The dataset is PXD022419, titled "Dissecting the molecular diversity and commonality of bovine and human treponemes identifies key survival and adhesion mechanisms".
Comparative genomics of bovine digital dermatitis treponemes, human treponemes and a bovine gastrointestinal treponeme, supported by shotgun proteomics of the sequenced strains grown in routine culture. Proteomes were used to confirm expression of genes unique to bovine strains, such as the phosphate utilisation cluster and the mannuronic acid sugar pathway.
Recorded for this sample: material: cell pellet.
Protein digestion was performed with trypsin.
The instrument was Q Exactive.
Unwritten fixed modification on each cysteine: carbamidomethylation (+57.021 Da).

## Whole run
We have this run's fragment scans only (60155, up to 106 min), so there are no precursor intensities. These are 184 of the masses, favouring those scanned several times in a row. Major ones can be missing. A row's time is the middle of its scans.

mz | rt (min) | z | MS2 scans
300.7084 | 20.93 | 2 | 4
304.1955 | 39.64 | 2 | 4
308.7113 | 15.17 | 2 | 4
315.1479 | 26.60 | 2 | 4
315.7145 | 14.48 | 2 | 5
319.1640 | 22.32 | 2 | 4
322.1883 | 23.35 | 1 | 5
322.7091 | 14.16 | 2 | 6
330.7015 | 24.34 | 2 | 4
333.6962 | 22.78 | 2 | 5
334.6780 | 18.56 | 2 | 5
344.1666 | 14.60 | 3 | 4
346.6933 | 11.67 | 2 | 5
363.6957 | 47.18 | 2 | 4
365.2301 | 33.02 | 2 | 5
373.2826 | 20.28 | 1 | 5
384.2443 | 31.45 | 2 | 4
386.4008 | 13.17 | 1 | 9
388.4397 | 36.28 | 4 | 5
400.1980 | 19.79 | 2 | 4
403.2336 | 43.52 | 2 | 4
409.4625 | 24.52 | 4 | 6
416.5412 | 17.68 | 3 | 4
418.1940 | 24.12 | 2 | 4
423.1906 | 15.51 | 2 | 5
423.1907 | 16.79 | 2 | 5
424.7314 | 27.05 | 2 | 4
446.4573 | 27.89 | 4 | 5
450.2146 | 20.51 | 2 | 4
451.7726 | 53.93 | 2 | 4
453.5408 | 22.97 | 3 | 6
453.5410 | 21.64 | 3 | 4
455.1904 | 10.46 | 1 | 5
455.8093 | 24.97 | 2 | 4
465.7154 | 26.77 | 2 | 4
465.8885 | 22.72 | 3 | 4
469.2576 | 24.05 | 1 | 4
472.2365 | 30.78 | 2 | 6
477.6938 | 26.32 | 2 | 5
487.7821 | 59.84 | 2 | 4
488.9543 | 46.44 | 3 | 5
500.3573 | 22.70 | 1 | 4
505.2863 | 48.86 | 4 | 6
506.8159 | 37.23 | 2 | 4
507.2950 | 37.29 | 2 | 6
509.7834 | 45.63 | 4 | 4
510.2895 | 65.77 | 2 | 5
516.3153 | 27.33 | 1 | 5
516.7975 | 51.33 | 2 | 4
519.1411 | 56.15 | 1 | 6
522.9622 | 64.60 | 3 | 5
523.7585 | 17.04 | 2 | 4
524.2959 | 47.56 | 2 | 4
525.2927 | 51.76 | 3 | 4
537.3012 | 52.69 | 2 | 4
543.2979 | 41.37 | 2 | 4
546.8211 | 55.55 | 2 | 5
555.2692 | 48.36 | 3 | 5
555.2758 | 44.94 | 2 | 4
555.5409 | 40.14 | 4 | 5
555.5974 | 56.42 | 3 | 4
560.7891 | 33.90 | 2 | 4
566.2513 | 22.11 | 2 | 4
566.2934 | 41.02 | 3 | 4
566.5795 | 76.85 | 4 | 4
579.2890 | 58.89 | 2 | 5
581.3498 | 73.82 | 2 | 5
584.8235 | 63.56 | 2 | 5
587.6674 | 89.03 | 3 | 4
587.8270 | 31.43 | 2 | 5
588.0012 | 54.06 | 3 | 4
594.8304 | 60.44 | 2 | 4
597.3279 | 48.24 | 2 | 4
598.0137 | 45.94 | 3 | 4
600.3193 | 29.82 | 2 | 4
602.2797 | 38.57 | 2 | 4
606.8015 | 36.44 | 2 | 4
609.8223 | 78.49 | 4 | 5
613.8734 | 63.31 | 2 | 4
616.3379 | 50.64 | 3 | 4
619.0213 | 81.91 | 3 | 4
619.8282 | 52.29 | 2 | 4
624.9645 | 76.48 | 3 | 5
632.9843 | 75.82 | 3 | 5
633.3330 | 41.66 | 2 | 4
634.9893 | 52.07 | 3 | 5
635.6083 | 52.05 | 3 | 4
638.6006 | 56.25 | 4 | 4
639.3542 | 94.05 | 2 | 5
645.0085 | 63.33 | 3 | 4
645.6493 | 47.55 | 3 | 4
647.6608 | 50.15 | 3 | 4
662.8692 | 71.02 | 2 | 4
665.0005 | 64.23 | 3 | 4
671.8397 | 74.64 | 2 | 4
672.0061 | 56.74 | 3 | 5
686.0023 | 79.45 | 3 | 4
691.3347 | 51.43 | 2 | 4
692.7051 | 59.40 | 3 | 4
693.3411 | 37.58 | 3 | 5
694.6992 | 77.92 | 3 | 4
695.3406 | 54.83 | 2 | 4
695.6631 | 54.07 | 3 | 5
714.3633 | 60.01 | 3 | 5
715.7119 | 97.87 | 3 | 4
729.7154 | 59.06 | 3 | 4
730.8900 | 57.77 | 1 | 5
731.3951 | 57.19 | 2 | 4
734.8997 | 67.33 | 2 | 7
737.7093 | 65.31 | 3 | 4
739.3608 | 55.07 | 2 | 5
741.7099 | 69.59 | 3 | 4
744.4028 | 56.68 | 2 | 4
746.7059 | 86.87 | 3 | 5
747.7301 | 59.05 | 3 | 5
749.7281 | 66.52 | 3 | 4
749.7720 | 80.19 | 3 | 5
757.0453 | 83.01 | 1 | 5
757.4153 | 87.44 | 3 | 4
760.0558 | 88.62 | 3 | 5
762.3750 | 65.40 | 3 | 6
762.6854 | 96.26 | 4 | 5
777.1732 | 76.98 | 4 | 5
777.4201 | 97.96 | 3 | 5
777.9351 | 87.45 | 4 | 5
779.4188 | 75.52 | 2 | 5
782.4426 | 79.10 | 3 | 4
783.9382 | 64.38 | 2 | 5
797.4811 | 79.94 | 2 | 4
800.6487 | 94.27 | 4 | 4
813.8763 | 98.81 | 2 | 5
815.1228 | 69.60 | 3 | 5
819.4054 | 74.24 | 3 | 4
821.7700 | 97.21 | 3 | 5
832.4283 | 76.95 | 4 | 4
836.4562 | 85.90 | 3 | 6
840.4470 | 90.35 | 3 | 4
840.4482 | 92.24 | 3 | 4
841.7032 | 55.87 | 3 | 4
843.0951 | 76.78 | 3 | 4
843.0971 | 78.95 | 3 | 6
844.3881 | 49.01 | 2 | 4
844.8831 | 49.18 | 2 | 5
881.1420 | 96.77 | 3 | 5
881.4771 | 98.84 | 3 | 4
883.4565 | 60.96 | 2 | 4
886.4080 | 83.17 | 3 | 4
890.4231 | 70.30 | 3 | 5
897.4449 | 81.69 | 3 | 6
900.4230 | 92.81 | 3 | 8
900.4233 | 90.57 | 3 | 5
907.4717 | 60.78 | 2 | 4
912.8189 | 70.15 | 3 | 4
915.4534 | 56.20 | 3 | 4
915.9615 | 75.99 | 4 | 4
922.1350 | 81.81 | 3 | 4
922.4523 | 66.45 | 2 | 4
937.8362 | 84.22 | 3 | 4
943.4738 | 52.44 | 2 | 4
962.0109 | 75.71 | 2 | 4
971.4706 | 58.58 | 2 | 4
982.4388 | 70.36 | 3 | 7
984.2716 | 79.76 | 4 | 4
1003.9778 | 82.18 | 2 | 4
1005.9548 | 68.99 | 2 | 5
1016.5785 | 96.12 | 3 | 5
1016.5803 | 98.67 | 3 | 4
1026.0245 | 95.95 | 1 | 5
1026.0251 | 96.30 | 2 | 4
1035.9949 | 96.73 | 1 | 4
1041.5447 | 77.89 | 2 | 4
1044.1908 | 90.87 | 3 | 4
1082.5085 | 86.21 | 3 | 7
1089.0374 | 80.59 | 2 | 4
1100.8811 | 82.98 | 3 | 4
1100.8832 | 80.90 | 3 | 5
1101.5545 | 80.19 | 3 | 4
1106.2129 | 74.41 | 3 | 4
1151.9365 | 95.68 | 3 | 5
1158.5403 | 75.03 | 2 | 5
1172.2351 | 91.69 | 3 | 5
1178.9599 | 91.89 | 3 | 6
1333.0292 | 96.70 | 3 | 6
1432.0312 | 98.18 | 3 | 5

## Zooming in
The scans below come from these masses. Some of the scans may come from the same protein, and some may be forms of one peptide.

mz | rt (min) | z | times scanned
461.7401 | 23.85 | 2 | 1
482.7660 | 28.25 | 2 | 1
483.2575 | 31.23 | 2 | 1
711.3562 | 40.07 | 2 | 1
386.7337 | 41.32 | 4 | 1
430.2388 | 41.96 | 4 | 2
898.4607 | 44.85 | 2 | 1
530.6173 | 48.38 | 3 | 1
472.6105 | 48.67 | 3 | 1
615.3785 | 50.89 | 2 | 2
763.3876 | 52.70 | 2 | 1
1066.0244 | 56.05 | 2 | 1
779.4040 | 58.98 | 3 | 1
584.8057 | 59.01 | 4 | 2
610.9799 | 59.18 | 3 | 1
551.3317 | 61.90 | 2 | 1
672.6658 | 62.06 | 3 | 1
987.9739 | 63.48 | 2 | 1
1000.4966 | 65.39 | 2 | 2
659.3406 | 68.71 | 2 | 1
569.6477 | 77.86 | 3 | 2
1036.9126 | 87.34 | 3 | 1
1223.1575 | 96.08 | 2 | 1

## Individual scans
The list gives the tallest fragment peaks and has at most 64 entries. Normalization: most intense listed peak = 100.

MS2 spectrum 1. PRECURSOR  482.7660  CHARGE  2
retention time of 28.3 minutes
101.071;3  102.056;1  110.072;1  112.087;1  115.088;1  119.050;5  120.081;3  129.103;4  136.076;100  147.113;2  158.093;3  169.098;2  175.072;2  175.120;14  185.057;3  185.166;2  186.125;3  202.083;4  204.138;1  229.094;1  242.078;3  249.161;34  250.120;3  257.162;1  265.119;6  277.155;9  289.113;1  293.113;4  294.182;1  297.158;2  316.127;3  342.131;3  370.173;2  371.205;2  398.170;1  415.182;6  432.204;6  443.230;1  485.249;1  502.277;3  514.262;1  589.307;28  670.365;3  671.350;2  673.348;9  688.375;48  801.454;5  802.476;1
Peak identities: 175.120 (y1 +R), 502.277 (y4 +NNV), 589.307 (y5 +S), 688.375 (y6 +V), 801.454 (y7 +L), 277.155 (b2 +YL), 158.093 (y1-NH3), 257.162 (y2-NH3), 371.205 (y3-NH3), 485.249 (y4-NH3), 670.365 (y6-H2O), 671.350 (y6-NH3), 249.161 (a2), 202.083 (int. SN), 229.094 (int. NN), 316.127 (int. SNN), 112.087 (Imm-R-NH3), 136.076 (Imm-Y)
ID: YLVSNNVR 99%
Protein: Glyoxalase family protein (FUT82_05250, A0A0B7GVR9, Treponema phagedenis)

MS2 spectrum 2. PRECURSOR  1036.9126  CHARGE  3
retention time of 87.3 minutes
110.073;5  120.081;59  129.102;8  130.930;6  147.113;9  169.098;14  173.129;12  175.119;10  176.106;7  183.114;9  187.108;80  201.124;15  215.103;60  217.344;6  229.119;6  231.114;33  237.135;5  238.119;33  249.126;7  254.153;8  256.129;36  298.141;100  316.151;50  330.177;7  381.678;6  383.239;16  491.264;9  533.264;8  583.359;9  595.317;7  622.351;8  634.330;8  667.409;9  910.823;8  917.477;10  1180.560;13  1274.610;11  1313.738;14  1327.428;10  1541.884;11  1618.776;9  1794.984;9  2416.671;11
Peak identities: 147.113 (y1 +K), 383.239 (y3 +HV), 583.359 (y5 +TV), 1313.738 (y12), 215.103 (b2 +DV), 316.151 (b3 +T), 129.102 (y1-H2O), 298.141 (b3-H2O), 187.108 (a2), 169.098 (int. PA), 173.129 (int. VT-CO), 183.114 (int. VT-H2O), 201.124 (int. VT), 229.119 (int. ID), 237.135 (int. VH), 238.119 (int. PAS-H2O), 256.129 (int. PAS), 110.073 (Imm-H)
ID: DVTLPASIASISEGIIDLSSITDKVTVHVK 60%
Protein: Uncharacterized protein (TPHV1_370014, A0A0B7GUZ9, Treponema phagedenis), if the peptide is right

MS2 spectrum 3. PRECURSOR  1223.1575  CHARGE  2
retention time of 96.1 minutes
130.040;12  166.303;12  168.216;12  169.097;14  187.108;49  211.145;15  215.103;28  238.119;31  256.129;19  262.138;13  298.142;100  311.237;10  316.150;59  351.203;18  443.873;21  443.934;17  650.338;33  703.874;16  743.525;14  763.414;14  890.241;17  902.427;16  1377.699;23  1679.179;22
Peak identities: 262.138 (y2 +DK), 650.338 (y6), 763.414 (y7 +L), 1377.699 (y13), 215.103 (b2 +DV), 316.150 (b3 +T), 298.142 (b3-H2O), 187.108 (a2), 169.097 (int. PA), 211.145 (int. LP), 238.119 (int. PAS-H2O), 256.129 (int. PAS)
ID: DVTLPASIASISEGIIDLSSITDK 90%
Protein: Uncharacterized protein (TPHV1_370014, A0A0B7GUZ9, Treponema phagedenis)

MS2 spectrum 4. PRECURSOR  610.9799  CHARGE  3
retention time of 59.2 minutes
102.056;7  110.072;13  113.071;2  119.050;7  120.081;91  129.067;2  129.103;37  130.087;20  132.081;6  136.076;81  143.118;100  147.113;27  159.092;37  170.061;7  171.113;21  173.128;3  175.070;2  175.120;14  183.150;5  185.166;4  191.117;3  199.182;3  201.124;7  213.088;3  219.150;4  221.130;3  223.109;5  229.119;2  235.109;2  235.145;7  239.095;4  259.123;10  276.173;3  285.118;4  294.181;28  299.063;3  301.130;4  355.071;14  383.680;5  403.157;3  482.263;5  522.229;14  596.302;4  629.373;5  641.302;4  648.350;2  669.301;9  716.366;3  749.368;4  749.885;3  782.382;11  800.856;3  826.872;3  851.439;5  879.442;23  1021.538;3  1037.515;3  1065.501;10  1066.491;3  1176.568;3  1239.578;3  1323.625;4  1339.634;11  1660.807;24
Peak identities: 147.113 (y1 +K), 294.181 (y2 +F), 482.263 (y4 +ST), 596.302 (y5 +N), 782.382 (y6 +W), 648.350 (y10²⁺), 749.368 (y12²⁺ +SD), 1660.807 (y13 +Y), 171.113 (b2 +AV), 129.103 (y1-H2O), 130.087 (y1-NH3), 276.173 (y2-H2O), 143.118 (a2), 301.130 (int. WN), 522.229 (int. YSDR), 120.081 (Imm-F), 136.076 (Imm-Y), 159.092 (Imm-W)
ID: AVYSDRFPLWNSTFK 95%
Protein: glycerophosphodiester phosphodiesterase (glpQ, A0A0B7GSJ1, Treponema phagedenis)

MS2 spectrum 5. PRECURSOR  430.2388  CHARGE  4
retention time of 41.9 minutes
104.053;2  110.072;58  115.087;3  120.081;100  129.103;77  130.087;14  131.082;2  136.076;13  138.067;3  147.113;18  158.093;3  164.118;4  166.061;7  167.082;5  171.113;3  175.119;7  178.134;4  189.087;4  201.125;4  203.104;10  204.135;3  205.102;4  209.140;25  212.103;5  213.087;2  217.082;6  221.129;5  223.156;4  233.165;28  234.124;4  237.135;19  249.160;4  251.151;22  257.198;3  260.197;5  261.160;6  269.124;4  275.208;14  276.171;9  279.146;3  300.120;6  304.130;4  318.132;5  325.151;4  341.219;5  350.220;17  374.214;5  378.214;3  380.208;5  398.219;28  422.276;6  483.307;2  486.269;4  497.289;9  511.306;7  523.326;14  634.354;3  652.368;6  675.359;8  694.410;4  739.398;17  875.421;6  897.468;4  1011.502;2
Peak identities: 147.113 (y1 +K), 275.208 (y2 +K), 422.276 (y3 +F), 523.326 (y4 +T), 652.368 (y5 +E), 739.398 (y6 +S), 897.468 (y8 +GT), 1011.502 (y9 +N), 261.160 (b2 +LF), 511.306 (b4 +IH), 129.103 (y1-H2O), 130.087 (y1-NH3), 257.198 (y2-H2O), 634.354 (y5-H2O), 233.165 (a2), 483.307 (a4), 189.087 (int. TS), 209.140 (int. HV-CO), 212.103 (int. PN), 217.082 (int. SE), 223.156 (int. IH-CO), 237.135 (int. HV), 251.151 (int. IH), 269.124 (int. PNG), 276.171 (int. FK), 300.120 (int. TSE-H2O), 318.132 (int. TSE), 350.220 (int. IHV), 398.219 (int. FIH), 497.289 (int. FIHV), 110.072 (Imm-H), 120.081 (Imm-F)
ID: LFIHVPNGTSETFKK 99%
Protein: Uncharacterized protein (TPHV1_370014, A0A0B7GUZ9, Treponema phagedenis)

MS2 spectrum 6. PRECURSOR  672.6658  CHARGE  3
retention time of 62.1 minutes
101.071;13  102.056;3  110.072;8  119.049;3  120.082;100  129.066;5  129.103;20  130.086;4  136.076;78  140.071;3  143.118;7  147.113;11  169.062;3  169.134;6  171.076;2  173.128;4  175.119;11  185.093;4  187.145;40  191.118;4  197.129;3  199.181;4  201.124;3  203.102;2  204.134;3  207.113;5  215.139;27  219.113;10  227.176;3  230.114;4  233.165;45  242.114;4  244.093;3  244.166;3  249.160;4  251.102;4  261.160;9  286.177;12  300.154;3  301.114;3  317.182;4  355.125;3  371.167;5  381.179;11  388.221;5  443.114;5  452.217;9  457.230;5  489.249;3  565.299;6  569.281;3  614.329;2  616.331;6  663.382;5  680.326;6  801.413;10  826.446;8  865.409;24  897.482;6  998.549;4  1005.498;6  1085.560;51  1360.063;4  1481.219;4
Peak identities: 147.113 (y1 +K), 381.179 (y3 +M(+15.99)S), 452.217 (y4 +A), 565.299 (y5 +L), 680.326 (y6 +D), 865.409 (y8 +GQ), 215.139 (b2 +TL), 286.177 (b3 +A), 129.103 (y1-H2O), 130.086 (y1-NH3), 317.182 (y3-CH4SO), 388.221 (y4-CH4SO), 616.331 (y6-CH4SO), 801.413 (y8-CH4SO), 197.129 (b2-H2O), 614.329 (b6-H2O), 187.145 (a2), 129.066 (int. GA), 191.118 (int. AF-CO), 219.113 (int. AF), 244.093 (int. QD), 300.154 (int. DLA), 301.114 (int. GQD), 101.071 (Imm-Q), 120.082 (Imm-F), 136.076 (Imm-Y)
ID: TLAFAQGADYLGQDLAM(+15.99)SK 90%
Protein: glycerophosphodiester phosphodiesterase (glpQ, A0A0B7GSJ1, Treponema phagedenis)

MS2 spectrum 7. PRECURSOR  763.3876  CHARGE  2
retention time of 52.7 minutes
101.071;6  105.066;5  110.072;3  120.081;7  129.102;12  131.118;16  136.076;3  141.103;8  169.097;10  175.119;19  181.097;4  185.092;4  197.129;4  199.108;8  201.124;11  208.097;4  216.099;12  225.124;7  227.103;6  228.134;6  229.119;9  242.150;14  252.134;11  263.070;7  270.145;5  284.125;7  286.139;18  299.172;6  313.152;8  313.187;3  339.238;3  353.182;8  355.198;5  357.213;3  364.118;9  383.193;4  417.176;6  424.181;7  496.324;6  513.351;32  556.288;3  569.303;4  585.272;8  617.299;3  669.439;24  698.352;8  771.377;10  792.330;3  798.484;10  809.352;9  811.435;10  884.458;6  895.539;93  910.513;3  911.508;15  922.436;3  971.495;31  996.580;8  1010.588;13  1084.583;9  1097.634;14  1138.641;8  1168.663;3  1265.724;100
Peak identities: 175.119 (y1 +R), 556.288 (y4 +YAF), 771.377 (y6 +NT), 884.458 (y7 +I), 971.495 (y8 +S), 1084.583 (y9 +I), 227.103 (b2 +EP), 424.181 (b4-H2O), 199.108 (a2), 286.139 (a3), 101.071 (Imm-Q), 120.081 (Imm-F), 136.076 (Imm-Y)
ID: EPSQISINTYAFR 99%
Protein: Uncharacterized protein (TPHV1_370014, A0A0B7GUZ9, Treponema phagedenis)
Looks chimeric with: LQGFTDM(+15.99)IVPATTPEGVPIKR/3 at m/z 762.75, with 242.150 (b2), 299.172 (b3), 513.351 (y4), 669.439 (y6), 798.484 (y7), 809.352 (b7), 895.539 (y8), 922.436 (b8), 996.580 (y9), 1097.634 (y10), 1168.663 (y11), 1265.724 (y12)

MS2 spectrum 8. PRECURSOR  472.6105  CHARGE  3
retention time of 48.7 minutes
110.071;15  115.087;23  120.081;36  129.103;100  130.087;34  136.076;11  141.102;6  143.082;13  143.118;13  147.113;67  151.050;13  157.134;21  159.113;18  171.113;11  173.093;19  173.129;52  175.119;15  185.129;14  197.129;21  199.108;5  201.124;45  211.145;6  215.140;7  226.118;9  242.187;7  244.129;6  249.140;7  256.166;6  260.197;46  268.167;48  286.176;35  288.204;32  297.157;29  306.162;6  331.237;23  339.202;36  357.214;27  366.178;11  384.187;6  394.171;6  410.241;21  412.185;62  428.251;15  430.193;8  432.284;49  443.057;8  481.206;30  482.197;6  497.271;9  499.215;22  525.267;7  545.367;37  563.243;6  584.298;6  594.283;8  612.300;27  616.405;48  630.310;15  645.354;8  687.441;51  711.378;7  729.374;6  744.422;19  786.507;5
Peak identities: 147.113 (y1 +K), 260.197 (y2 +L), 331.237 (y3 +A), 432.284 (y4 +T), 545.367 (y5 +L), 616.405 (y6 +A), 687.441 (y7 +A), 786.507 (y8 +V), 430.193 (b4), 630.310 (b6 +IS), 729.374 (b7 +V), 129.103 (y1-H2O), 130.087 (y1-NH3), 242.187 (y2-H2O), 297.157 (b3-H2O), 412.185 (b4-H2O), 525.267 (b5-H2O), 612.300 (b6-H2O), 711.378 (b7-H2O), 256.166 (int. AAL), 268.167 (int. ALT-H2O), 286.176 (int. ALT), 357.214 (int. KDI)
ID: EGKDISVAALTALK 99%
Protein: glycerophosphodiester phosphodiesterase (glpQ, A0A0B7GSJ1, Treponema phagedenis)

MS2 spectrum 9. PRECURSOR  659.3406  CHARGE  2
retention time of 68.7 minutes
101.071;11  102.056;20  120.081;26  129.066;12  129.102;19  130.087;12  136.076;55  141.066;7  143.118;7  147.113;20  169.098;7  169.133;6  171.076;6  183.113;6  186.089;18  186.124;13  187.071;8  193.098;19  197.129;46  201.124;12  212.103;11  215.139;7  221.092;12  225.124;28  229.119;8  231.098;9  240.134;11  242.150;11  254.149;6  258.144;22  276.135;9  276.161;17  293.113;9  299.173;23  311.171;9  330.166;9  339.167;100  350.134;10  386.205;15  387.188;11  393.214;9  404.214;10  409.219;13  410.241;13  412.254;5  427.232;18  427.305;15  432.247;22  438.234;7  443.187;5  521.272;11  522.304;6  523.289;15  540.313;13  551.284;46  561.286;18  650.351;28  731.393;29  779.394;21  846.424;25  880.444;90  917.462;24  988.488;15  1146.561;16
Peak identities: 147.113 (y1 +K), 404.214 (y3 +QE), 551.284 (y4 +F), 650.351 (y5 +V), 779.394 (y6 +E), 880.444 (y7 +T), 225.124 (b2 +(-17.03)-QL), 339.167 (b3 +N), 438.234 (b4 +V), 129.102 (y1-H2O), 130.087 (y1-NH3), 258.144 (y2-H2O), 386.205 (y3-H2O), 387.188 (y3-NH3), 521.272 (b5-H2O), 197.129 (a2), 311.171 (a3), 410.241 (a4), 183.113 (int. VT-H2O), 201.124 (int. VT), 229.119 (int. EV), 231.098 (int. TE), 276.135 (int. FQ), 330.166 (int. VTE), 101.071 (Imm-Q), 102.056 (Imm-E), 120.081 (Imm-F)
ID: (-17.03)-QLNVTEVFQEK 99%
Protein: glycerophosphodiester phosphodiesterase (glpQ, A0A0B7GSJ1, Treponema phagedenis)
Looks chimeric with: QIGQILTSEGYEVAGTAADGLEGVEK/4 at m/z 659.58, with 242.150 (b2), 299.173 (b3), 427.232 (b4), 432.247 (y4), 540.313 (b5), 561.286 (y5), 731.393 (y7), 846.424 (y8), 917.462 (y9), 1146.561 (y12)

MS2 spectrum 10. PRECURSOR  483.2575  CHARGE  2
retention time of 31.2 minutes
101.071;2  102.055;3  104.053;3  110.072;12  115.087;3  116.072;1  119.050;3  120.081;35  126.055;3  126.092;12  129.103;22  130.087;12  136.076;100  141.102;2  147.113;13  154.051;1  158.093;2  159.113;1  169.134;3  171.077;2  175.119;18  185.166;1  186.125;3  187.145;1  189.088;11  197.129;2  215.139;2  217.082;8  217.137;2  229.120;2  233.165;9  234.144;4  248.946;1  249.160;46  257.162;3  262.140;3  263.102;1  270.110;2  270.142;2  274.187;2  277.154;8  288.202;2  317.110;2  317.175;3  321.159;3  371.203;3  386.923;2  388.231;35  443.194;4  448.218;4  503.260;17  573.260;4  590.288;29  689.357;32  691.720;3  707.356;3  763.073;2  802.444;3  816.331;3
Compared with scan 1, this peptide measures about 0.98 Da heavier. The peaks in common include scan 1's b2 and y1. Shifted by that mass: scan 1's y4 to 503.260, y5 to 590.288, y6 to 689.357, y7 to 802.444.
Peak identities: 175.119 (y1 +R), 274.187 (y2 +V), 388.231 (y3 +N), 503.260 (y4 +N(+0.98)), 590.288 (y5 +S), 689.357 (y6 +V), 802.444 (y7 +L), 277.154 (b2 +YL), 158.093 (y1-NH3), 257.162 (y2-NH3), 371.203 (y3-NH3), 573.260 (y5-NH3), 249.160 (a2), 317.110 (int. SN(+0.98)N), 136.076 (Imm-Y)
ID: YLVSN(+0.98)NVR 98%
Protein: Glyoxalase family protein (FUT82_05250, A0A0B7GVR9, Treponema phagedenis)

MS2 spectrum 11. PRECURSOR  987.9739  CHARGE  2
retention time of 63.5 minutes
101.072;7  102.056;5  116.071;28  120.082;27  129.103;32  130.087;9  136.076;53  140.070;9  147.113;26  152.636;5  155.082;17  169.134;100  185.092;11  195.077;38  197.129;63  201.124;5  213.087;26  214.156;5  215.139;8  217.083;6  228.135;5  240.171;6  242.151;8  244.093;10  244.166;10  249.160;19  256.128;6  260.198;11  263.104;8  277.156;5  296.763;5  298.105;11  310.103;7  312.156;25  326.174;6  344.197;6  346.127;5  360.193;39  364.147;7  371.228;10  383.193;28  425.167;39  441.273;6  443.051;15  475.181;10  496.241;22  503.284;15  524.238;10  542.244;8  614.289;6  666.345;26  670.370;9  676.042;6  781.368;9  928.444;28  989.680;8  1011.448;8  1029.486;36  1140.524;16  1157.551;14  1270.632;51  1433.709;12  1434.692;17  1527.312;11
Peak identities: 147.113 (y1 +K), 260.198 (y2 +L), 503.284 (y4 +NE), 666.345 (y5 +Y), 781.368 (y6 +D), 928.444 (y7 +F), 1029.486 (y8 +T), 1157.551 (y9 +Q), 1270.632 (y10 +L), 1433.709 (y11 +Y), 346.127 (b3 +ETD), 542.244 (b5 +PV), 129.103 (y1-H2O), 130.087 (y1-NH3), 371.228 (y3-H2O), 1140.524 (y9-NH3), 213.087 (b2-H2O), 425.167 (b4-H2O), 524.238 (b5-H2O), 102.056 (a1), 312.156 (int. DPV), 360.193 (int. PVY), 101.072 (Imm-Q), 120.082 (Imm-F), 136.076 (Imm-Y)
ID: ETDPVYLQTFDYNELK 99%
Protein: glycerophosphodiester phosphodiesterase (glpQ, A0A0B7GSJ1, Treponema phagedenis)

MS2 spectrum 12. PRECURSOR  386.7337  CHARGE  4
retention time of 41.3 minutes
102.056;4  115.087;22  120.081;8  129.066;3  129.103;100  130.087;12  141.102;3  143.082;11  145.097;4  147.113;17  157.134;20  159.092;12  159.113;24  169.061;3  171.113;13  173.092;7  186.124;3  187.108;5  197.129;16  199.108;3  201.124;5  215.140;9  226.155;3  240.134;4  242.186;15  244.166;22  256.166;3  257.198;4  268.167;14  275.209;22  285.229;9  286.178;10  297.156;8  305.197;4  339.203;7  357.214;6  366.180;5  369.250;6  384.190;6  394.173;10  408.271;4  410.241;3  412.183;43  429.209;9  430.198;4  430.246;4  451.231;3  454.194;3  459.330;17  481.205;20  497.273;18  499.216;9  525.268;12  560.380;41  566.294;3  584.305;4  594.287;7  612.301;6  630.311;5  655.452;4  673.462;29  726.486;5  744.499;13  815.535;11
Compared with scan 8, this peptide measures about 128.10 Da heavier. Shared peaks include that scan's b4, b6 and y1. Moved by the same mass: that scan's y3 to 459.330 (y4 here), y4 to 560.380 (y5 here), y5 to 673.462 (y6 here), y6 to 744.499 (y7 here), y7 to 815.535 (y8 here).
Peak identities: 147.113 (y1 +K), 275.209 (y2 +K), 459.330 (y4 +AL), 560.380 (y5 +T), 673.462 (y6 +L), 744.499 (y7 +A), 815.535 (y8 +A), 408.271 (y8²⁺), 430.198 (b4), 630.311 (b6 +IS), 129.103 (y1-H2O), 130.087 (y1-NH3), 257.198 (y2-H2O), 655.452 (y6-H2O), 726.486 (y7-H2O), 169.061 (b2-H2O), 297.156 (b3-H2O), 412.183 (b4-H2O), 525.268 (b5-H2O), 612.301 (b6-H2O), 102.056 (a1), 256.166 (int. AAL), 268.167 (int. ALT-H2O), 286.178 (int. ALT), 357.214 (int. KDI)
ID: EGKDISVAALTALKK 99%
Protein: glycerophosphodiester phosphodiesterase (glpQ, A0A0B7GSJ1, Treponema phagedenis)

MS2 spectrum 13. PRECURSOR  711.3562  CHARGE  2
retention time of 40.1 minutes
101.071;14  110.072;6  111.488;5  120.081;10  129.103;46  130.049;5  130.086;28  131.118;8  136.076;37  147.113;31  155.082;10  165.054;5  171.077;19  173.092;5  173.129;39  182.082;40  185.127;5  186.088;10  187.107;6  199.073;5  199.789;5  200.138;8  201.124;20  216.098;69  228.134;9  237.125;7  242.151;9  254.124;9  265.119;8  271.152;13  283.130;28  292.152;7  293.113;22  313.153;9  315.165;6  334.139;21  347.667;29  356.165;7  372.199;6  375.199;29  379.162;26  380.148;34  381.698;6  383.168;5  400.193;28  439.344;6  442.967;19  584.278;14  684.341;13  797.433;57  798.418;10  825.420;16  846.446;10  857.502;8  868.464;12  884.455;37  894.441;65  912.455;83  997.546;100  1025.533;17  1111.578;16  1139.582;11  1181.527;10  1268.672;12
Peak identities: 182.082 (y1 +Y), 283.130 (y2 +T), 271.152 (b2 +NR), 400.193 (b3 +E), 584.278 (b5 +PS), 825.420 (b7 +QI), 912.455 (b8 +S), 1025.533 (b9 +I), 1139.582 (b10 +N), 265.119 (y2-H2O), 379.162 (y3-H2O), 380.148 (y3-NH3), 254.124 (b2-NH3), 383.168 (b3-NH3), 347.667 (b6-H2O²⁺), 894.441 (b8-H2O), 372.199 (a3), 797.433 (a7), 884.455 (a8), 997.546 (a9), 313.153 (int. PSQ), 315.165 (int. SIN), 101.071 (Imm-Q), 136.076 (Imm-Y)
ID: NREPSQISINTY 99%
Protein: Uncharacterized protein (TPHV1_370014, A0A0B7GUZ9, Treponema phagedenis)

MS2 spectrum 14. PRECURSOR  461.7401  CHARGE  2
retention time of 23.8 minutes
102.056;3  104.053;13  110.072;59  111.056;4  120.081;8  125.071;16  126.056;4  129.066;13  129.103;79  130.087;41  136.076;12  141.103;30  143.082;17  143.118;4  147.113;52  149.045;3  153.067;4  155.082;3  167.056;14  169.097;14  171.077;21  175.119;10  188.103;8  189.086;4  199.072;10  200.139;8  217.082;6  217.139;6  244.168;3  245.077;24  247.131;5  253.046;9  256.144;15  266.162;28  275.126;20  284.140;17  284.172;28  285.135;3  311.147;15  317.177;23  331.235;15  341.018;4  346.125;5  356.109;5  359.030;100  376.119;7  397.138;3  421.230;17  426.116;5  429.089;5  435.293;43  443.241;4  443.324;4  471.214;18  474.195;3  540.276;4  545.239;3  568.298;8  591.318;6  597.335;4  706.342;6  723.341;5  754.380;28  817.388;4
Peak identities: 147.113 (y1 +K), 284.172 (y2 +H), 421.230 (y3 +H), 568.298 (y4 +F), 754.380 (y5 +W), 169.097 (b2 +AP), 129.103 (y1-H2O), 130.087 (y1-NH3), 266.162 (y2-H2O), 311.147 (b5-H2O²⁺), 141.103 (a2), 471.214 (int. WFH), 110.072 (Imm-H), 120.081 (Imm-F)
ID: APWFHHK 99%
Protein: glycerophosphodiester phosphodiesterase (glpQ, A0A0B7GSJ1, Treponema phagedenis)

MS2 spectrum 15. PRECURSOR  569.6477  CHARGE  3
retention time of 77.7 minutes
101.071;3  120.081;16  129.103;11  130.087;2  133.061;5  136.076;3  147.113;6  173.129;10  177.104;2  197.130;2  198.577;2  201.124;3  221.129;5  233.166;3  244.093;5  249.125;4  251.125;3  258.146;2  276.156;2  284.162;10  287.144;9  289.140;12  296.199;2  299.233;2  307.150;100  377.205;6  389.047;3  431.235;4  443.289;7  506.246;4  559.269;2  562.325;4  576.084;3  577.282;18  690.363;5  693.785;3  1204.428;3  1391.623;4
Peak identities: 147.113 (y1 +K), 276.156 (y2 +E), 377.205 (y3 +T), 506.246 (y4 +E), 577.282 (y5 +A), 289.140 (y5²⁺), 690.363 (y6 +I), 201.124 (b2 +IS), 562.325 (b5 +LTF), 129.103 (y1-H2O), 130.087 (y1-NH3), 258.146 (y2-H2O), 559.269 (y5-H2O), 296.199 (b3-H2O), 173.129 (a2), 101.071 (Imm-Q), 120.081 (Imm-F)
ID: ISLTFIVDQIAETEK 99%
Protein: Glyoxalase family protein (FUT82_05250, A0A0B7GVR9, Treponema phagedenis)

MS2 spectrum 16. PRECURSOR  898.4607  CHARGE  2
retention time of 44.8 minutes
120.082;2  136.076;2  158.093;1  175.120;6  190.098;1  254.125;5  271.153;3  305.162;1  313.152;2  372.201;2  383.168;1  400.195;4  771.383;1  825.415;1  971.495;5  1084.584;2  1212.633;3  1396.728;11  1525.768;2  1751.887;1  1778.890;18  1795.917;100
Against scan 7, the neutral mass is about 270.15 Da heavier. The peaks in common include that scan's y1, y6, y8 and y9.
Peak identities: 175.120 (y1 +R), 771.383 (y6), 971.495 (y8 +SI), 1084.584 (y9 +I), 1212.633 (y10 +Q), 1396.728 (y12 +PS), 1525.768 (y13 +E), 271.153 (b2 +NR), 400.195 (b3 +E), 825.415 (b7), 158.093 (y1-NH3), 305.162 (y2-NH3), 254.125 (b2-NH3), 383.168 (b3-NH3), 372.201 (a3), 1795.917 (p), 313.152 (int. PSQ), 120.082 (Imm-F), 136.076 (Imm-Y)
ID: NREPSQISINTYAFR 99%
Protein: Uncharacterized protein (TPHV1_370014, A0A0B7GUZ9, Treponema phagedenis)

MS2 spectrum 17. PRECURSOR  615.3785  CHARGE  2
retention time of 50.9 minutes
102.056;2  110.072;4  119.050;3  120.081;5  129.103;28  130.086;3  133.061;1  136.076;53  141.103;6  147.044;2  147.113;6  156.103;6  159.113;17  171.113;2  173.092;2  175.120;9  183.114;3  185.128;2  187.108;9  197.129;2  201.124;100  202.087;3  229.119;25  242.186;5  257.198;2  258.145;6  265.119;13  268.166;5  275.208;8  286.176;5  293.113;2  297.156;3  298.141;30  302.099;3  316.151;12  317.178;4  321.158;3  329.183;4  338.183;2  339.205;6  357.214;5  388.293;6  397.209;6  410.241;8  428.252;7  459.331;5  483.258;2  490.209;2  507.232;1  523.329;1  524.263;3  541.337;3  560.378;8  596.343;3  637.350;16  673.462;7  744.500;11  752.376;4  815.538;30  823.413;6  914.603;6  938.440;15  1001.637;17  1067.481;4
Relative to scan 12, this peptide measures about 314.16 Da lighter. Recurring here: scan 12's y1, y2, y4, y5, y6, y7 and y8. Moved by the same mass: scan 12's b6 to 316.151 (b3 here).
Peak identities: 147.113 (y1 +K), 275.208 (y2 +K), 388.293 (y3 +L), 459.331 (y4 +A), 560.378 (y5 +T), 673.462 (y6 +L), 744.500 (y7 +A), 815.538 (y8 +A), 914.603 (y9 +V), 1001.637 (y10 +S), 229.119 (b2 +DI), 316.151 (b3 +S), 129.103 (y1-H2O), 130.086 (y1-NH3), 257.198 (y2-H2O), 298.141 (b3-H2O), 397.209 (b4-H2O), 201.124 (a2), 159.113 (int. SV-CO), 171.113 (int. VA), 173.092 (int. TA), 185.128 (int. AL), 187.108 (int. SV), 242.186 (int. LK), 258.145 (int. SVA), 268.166 (int. ALT-H2O), 286.176 (int. ALT), 329.183 (int. SVAA), 357.214 (int. AALT)
ID: DISVAALTALKK 99%
Protein: glycerophosphodiester phosphodiesterase (glpQ, A0A0B7GSJ1, Treponema phagedenis)
Looks chimeric with: YEDADLWYR/2 at m/z 615.78, with 175.120 (y1), 293.113 (b2), 338.183 (y2), 524.263 (y3), 637.350 (y4), 752.376 (y5), 823.413 (y6), 938.440 (y7), 1067.481 (y8)

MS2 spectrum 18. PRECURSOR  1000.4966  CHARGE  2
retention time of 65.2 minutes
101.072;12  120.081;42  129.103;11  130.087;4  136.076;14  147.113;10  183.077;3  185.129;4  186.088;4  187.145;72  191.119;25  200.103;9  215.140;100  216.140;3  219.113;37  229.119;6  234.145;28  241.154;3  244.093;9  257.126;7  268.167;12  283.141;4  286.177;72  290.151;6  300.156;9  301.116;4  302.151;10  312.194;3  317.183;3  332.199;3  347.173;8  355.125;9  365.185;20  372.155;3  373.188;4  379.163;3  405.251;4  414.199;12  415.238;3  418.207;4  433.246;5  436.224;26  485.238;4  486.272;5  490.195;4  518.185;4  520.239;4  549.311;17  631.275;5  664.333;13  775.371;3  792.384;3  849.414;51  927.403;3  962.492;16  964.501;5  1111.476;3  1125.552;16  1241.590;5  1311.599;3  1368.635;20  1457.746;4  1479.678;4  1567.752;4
Against scan 6, this peptide measures about 16.00 Da lighter. Recurring here: that scan's b2, b3 and y1. Moved by the same mass: that scan's y3 to 365.185, y4 to 436.224, y5 to 549.311, y6 to 664.333, y8 to 849.414.
Peak identities: 147.113 (y1 +K), 234.145 (y2 +S), 365.185 (y3 +M), 436.224 (y4 +A), 549.311 (y5 +L), 664.333 (y6 +D), 792.384 (y7 +Q), 849.414 (y8 +G), 962.492 (y9 +L), 1125.552 (y10 +Y), 1311.599 (y12 +AD), 1368.635 (y13 +G), 1567.752 (y15 +AQ), 215.140 (b2 +TL), 286.177 (b3 +A), 433.246 (b4 +F), 129.103 (y1-H2O), 130.087 (y1-NH3), 347.173 (y3-H2O), 418.207 (y4-H2O), 775.371 (y7-NH3), 1479.678 (y14-NH3), 268.167 (b3-H2O), 415.238 (b4-H2O), 486.272 (b5-H2O), 187.145 (a2), 405.251 (a4), 185.129 (int. LA), 186.088 (int. QG), 191.119 (int. AF-CO), 200.103 (int. AQ), 219.113 (int. AF), 229.119 (int. DL), 244.093 (int. QD), 257.126 (int. AQG), 290.151 (int. AFA), 300.156 (int. DLA), 301.116 (int. GQD), 332.199 (int. LAF), 414.199 (int. LGQD), 101.072 (Imm-Q), 120.081 (Imm-F), 136.076 (Imm-Y)
ID: TLAFAQGADYLGQDLAMSK 99%
Protein: glycerophosphodiester phosphodiesterase (glpQ, A0A0B7GSJ1, Treponema phagedenis)

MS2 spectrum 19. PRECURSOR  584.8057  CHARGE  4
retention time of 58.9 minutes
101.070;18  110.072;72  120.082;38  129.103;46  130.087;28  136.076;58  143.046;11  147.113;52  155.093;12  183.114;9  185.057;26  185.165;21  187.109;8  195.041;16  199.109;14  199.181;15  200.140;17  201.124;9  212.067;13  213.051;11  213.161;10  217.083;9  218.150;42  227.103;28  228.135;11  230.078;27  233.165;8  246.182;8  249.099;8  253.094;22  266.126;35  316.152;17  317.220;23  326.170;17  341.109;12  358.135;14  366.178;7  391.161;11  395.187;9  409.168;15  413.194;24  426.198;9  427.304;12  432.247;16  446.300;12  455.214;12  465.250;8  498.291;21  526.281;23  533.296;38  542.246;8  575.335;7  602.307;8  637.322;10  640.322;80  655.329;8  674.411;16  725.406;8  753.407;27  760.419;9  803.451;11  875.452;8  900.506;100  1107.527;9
Peak identities: 147.113 (y1 +K), 218.150 (y2 +A), 317.220 (y3 +V), 432.247 (y4 +D), 533.296 (y5 +T), 760.419 (y7 +NL), 875.452 (y8 +D), 230.078 (b2 +DN), 358.135 (b3 +Q), 129.103 (y1-H2O), 130.087 (y1-NH3), 200.140 (y2-H2O), 201.124 (y2-NH3), 212.067 (b2-H2O), 213.051 (b2-NH3), 341.109 (b3-NH3), 316.152 (int. TDV), 366.178 (int. IHD), 465.250 (int. VIHD), 101.070 (Imm-Q), 110.072 (Imm-H), 136.076 (Imm-Y)
ID: DNQLIVIHDHYLDNLTDVAK 90%
Protein: glycerophosphodiester phosphodiesterase (glpQ, A0A0B7GSJ1, Treponema phagedenis)
Looks chimeric with: HQFINITPEVESLVK/3 at m/z 585.32, with 246.182 (y2), 266.126 (b2), 413.194 (b3), 446.300 (y4), 526.281 (b4), 640.322 (b5), 674.411 (y6), 753.407 (b6), 803.451 (y7), 900.506 (y8)

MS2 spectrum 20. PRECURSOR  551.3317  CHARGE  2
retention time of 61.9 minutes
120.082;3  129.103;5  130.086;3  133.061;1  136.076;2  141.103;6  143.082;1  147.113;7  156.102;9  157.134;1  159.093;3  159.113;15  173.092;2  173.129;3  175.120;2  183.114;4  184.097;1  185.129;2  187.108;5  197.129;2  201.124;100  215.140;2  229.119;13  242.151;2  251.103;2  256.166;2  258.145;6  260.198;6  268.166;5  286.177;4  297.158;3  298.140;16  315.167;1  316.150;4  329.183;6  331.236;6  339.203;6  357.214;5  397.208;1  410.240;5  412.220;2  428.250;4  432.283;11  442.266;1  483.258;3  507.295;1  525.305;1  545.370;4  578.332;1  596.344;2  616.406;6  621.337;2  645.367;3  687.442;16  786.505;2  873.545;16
Relative to scan 17, this peptide measures about 128.09 Da lighter. Shared peaks include that scan's b2, b3 and y1. Moved by the same mass: scan 17's y3 to 260.198 (y2 here), y4 to 331.236 (y3 here), y5 to 432.283 (y4 here), y6 to 545.370 (y5 here), y7 to 616.406 (y6 here).
Peak identities: 147.113 (y1 +K), 260.198 (y2 +L), 331.236 (y3 +A), 432.283 (y4 +T), 545.370 (y5 +L), 616.406 (y6 +A), 687.442 (y7 +A), 786.505 (y8 +V), 873.545 (y9 +S), 229.119 (b2 +DI), 316.150 (b3 +S), 129.103 (y1-H2O), 130.086 (y1-NH3), 298.140 (b3-H2O), 397.208 (b4-H2O), 201.124 (a2), 143.082 (int. AA), 157.134 (int. AL-CO), 159.113 (int. SV-CO), 173.092 (int. TA), 185.129 (int. AL), 187.108 (int. SV), 197.129 (int. LT-H2O), 215.140 (int. LT), 242.151 (int. VAA), 256.166 (int. AAL), 258.145 (int. SVA), 268.166 (int. ALT-H2O), 286.177 (int. ALT), 329.183 (int. SVAA), 357.214 (int. AALT)
ID: DISVAALTALK 99%
Protein: glycerophosphodiester phosphodiesterase (glpQ, A0A0B7GSJ1, Treponema phagedenis)

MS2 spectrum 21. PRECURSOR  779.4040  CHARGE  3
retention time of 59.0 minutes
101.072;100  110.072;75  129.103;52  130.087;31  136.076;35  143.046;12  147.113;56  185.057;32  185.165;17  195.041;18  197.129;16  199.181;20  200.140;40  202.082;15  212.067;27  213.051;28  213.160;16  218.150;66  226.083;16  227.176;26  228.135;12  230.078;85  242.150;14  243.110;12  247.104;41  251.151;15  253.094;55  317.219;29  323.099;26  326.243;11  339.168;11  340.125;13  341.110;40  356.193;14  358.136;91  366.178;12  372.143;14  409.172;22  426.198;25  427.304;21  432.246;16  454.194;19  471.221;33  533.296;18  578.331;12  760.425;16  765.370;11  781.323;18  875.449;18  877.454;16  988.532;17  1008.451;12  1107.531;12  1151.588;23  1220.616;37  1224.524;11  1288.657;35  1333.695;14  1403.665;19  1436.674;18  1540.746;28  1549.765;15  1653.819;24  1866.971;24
The same neutral mass as scan 19, at another charge and at about the same time. Recurring here: scan 19's b3, y1, y2, y3, y4, y5, y7 and y8.
Peak identities: 147.113 (y1 +K), 218.150 (y2 +A), 317.219 (y3 +V), 432.246 (y4 +D), 533.296 (y5 +T), 760.425 (y7 +NL), 875.449 (y8 +D), 988.532 (y9 +L), 1151.588 (y10 +Y), 1288.657 (y11 +H), 1540.746 (y13 +HD), 1653.819 (y14 +I), 230.078 (b2 +DN), 358.136 (b3 +Q), 471.221 (b4 +L), 129.103 (y1-H2O), 130.087 (y1-NH3), 200.140 (y2-H2O), 212.067 (b2-H2O), 213.051 (b2-NH3), 340.125 (b3-H2O), 341.110 (b3-NH3), 454.194 (b4-NH3), 202.082 (a2), 185.165 (int. IV-CO), 199.181 (int. LI-CO), 213.160 (int. IV), 227.176 (int. LI), 228.135 (int. NL), 242.150 (int. QL), 243.110 (int. NQ), 251.151 (int. IH), 253.094 (int. HD), 326.243 (int. LIV), 356.193 (int. NQL), 366.178 (int. IHD), 101.072 (Imm-Q), 110.072 (Imm-H), 136.076 (Imm-Y)
ID: DNQLIVIHDHYLDNLTDVAK 99%
Protein: glycerophosphodiester phosphodiesterase (glpQ, A0A0B7GSJ1, Treponema phagedenis)

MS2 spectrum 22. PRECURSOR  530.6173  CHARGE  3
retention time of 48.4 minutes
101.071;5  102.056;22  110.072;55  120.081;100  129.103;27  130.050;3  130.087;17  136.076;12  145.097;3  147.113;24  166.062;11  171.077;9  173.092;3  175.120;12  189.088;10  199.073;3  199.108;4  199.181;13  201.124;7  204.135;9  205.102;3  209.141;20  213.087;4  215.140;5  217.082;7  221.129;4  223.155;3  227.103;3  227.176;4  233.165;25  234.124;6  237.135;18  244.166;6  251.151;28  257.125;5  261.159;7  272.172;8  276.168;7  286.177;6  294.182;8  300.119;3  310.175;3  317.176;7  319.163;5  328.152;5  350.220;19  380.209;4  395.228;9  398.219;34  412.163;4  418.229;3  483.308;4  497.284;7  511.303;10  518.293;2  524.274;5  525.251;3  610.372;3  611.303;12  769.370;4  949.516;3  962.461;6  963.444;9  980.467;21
Against scan 5, the neutral mass is about 128.10 Da lighter. Shared peaks include scan 5's b2, b4 and y1. Moved by the same mass: that scan's y3 to 294.182 (y2 here), y4 to 395.228 (y3 here), y5 to 524.274 (y4 here), y6 to 611.303 (y5 here), y8 to 769.370 (y7 here).
Peak identities: 147.113 (y1 +K), 294.182 (y2 +F), 395.228 (y3 +T), 524.274 (y4 +E), 611.303 (y5 +S), 769.370 (y7 +GT), 980.467 (y9 +PN), 261.159 (b2 +LF), 511.303 (b4 +IH), 610.372 (b5 +V), 129.103 (y1-H2O), 130.087 (y1-NH3), 962.461 (y9-H2O), 963.444 (y9-NH3), 233.165 (a2), 483.308 (a4), 171.077 (int. TS-H2O), 189.088 (int. TS), 199.073 (int. SE-H2O), 209.141 (int. HV-CO), 217.082 (int. SE), 223.155 (int. IH-CO), 237.135 (int. HV), 251.151 (int. IH), 350.220 (int. IHV), 398.219 (int. FIH), 497.284 (int. FIHV), 102.056 (Imm-E), 110.072 (Imm-H), 120.081 (Imm-F)
ID: LFIHVPNGTSETFK 98%
Protein: Uncharacterized protein (TPHV1_370014, A0A0B7GUZ9, Treponema phagedenis)

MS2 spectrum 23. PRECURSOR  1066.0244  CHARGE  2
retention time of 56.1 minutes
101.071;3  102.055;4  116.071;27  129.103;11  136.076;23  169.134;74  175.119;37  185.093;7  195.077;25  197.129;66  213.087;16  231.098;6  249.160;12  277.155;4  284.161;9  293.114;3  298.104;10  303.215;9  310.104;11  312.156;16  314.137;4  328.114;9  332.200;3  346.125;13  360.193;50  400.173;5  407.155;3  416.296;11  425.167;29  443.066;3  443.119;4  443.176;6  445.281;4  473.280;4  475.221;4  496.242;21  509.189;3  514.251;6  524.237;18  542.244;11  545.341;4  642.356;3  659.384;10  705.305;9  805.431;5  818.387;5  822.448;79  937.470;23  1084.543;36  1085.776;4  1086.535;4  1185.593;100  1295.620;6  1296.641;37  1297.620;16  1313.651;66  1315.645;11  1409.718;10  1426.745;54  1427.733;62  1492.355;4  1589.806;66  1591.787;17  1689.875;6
Against scan 11, the neutral mass is about 156.10 Da heavier. The peaks in common include that scan's b3 and b5. Moved by the same mass: that scan's y1 to 303.215 (y2 here), y2 to 416.296 (y3 here), y4 to 659.384 (y5 here), y5 to 822.448 (y6 here), y6 to 937.470 (y7 here).
Peak identities: 175.119 (y1 +R), 303.215 (y2 +K), 416.296 (y3 +L), 545.341 (y4 +E), 659.384 (y5 +N), 822.448 (y6 +Y), 937.470 (y7 +D), 1084.543 (y8 +F), 1185.593 (y9 +T), 1313.651 (y10 +Q), 1426.745 (y11 +L), 1589.806 (y12 +Y), 231.098 (b2 +ET), 346.125 (b3 +D), 443.176 (b4 +P), 542.244 (b5 +V), 705.305 (b6 +Y), 818.387 (b7 +L), 642.356 (y5-NH3), 805.431 (y6-NH3), 1295.620 (y10-H2O), 1296.641 (y10-NH3), 1409.718 (y11-NH3), 213.087 (b2-H2O), 328.114 (b3-H2O), 425.167 (b4-H2O), 524.237 (b5-H2O), 102.055 (a1), 514.251 (a5), 169.134 (int. PV-CO), 197.129 (int. PV), 249.160 (int. YL-CO), 277.155 (int. YL), 312.156 (int. DPV), 314.137 (int. TDP), 360.193 (int. PVY), 407.155 (int. YNE), 475.221 (int. DPVY), 101.071 (Imm-Q), 136.076 (Imm-Y)
ID: ETDPVYLQTFDYNELKR 99%
Protein: glycerophosphodiester phosphodiesterase (glpQ, A0A0B7GSJ1, Treponema phagedenis)

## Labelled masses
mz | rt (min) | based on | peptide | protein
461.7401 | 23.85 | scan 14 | APWFHHK | glpQ
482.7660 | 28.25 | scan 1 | YLVSNNVR | Glyoxalase family protein (A0A0B7GVR9)
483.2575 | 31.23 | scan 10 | YLVSN(+0.98)NVR | Glyoxalase family protein (A0A0B7GVR9)
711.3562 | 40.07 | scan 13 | NREPSQISINTY | Uncharacterized protein (A0A0B7GUZ9)
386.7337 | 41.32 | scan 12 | EGKDISVAALTALKK | glpQ
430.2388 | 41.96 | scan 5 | LFIHVPNGTSETFKK | Uncharacterized protein (A0A0B7GUZ9)
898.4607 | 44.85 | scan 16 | NREPSQISINTYAFR | Uncharacterized protein (A0A0B7GUZ9)
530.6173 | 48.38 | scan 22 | LFIHVPNGTSETFK | Uncharacterized protein (A0A0B7GUZ9)
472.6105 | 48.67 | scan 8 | EGKDISVAALTALK | glpQ
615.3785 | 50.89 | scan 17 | DISVAALTALKK | glpQ
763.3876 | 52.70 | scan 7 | EPSQISINTYAFR | Uncharacterized protein (A0A0B7GUZ9)
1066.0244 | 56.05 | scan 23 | ETDPVYLQTFDYNELKR | glpQ
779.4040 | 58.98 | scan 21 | DNQLIVIHDHYLDNLTDVAK | glpQ
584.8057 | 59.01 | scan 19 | DNQLIVIHDHYLDNLTDVAK | glpQ
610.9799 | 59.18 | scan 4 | AVYSDRFPLWNSTFK | glpQ
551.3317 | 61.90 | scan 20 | DISVAALTALK | glpQ
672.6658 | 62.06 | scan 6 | TLAFAQGADYLGQDLAM(+15.99)SK | glpQ
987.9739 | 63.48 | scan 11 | ETDPVYLQTFDYNELK | glpQ
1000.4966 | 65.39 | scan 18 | TLAFAQGADYLGQDLAMSK | glpQ
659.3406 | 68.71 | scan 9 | (-17.03)-QLNVTEVFQEK | glpQ
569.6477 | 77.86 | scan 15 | ISLTFIVDQIAETEK | Glyoxalase family protein (A0A0B7GVR9)
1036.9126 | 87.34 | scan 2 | DVTLPASIASISEGIIDLSSITDKVTVHVK (uncertain) | Uncharacterized protein (A0A0B7GUZ9), if the peptide is right
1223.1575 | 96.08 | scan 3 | DVTLPASIASISEGIIDLSSITDK | Uncharacterized protein (A0A0B7GUZ9)

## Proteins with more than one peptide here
- Scans 1, 10 and 15: 2 peptides of Glyoxalase family protein (FUT82_05250, A0A0B7GVR9, Treponema phagedenis). These scans cover residues 68-90 of its 120 residues.
- Scans 3, 5, 7, 13, 16 and 22: 6 peptides of Uncharacterized protein (TPHV1_370014, A0A0B7GUZ9, Treponema phagedenis). These scans cover residues 297-320, 327-341 and 351-365 of its 381 residues. Scan 2 may belong here too.
- Scans 4, 6, 8, 9, 11, 12, 14, 17, 18, 19, 20, 21 and 23: 11 peptides of glycerophosphodiester phosphodiesterase (glpQ, A0A0B7GSJ1, Treponema phagedenis). These scans cover residues 47-85, 109-119, 125-139, 169-190 and 196-212 of its 357 residues.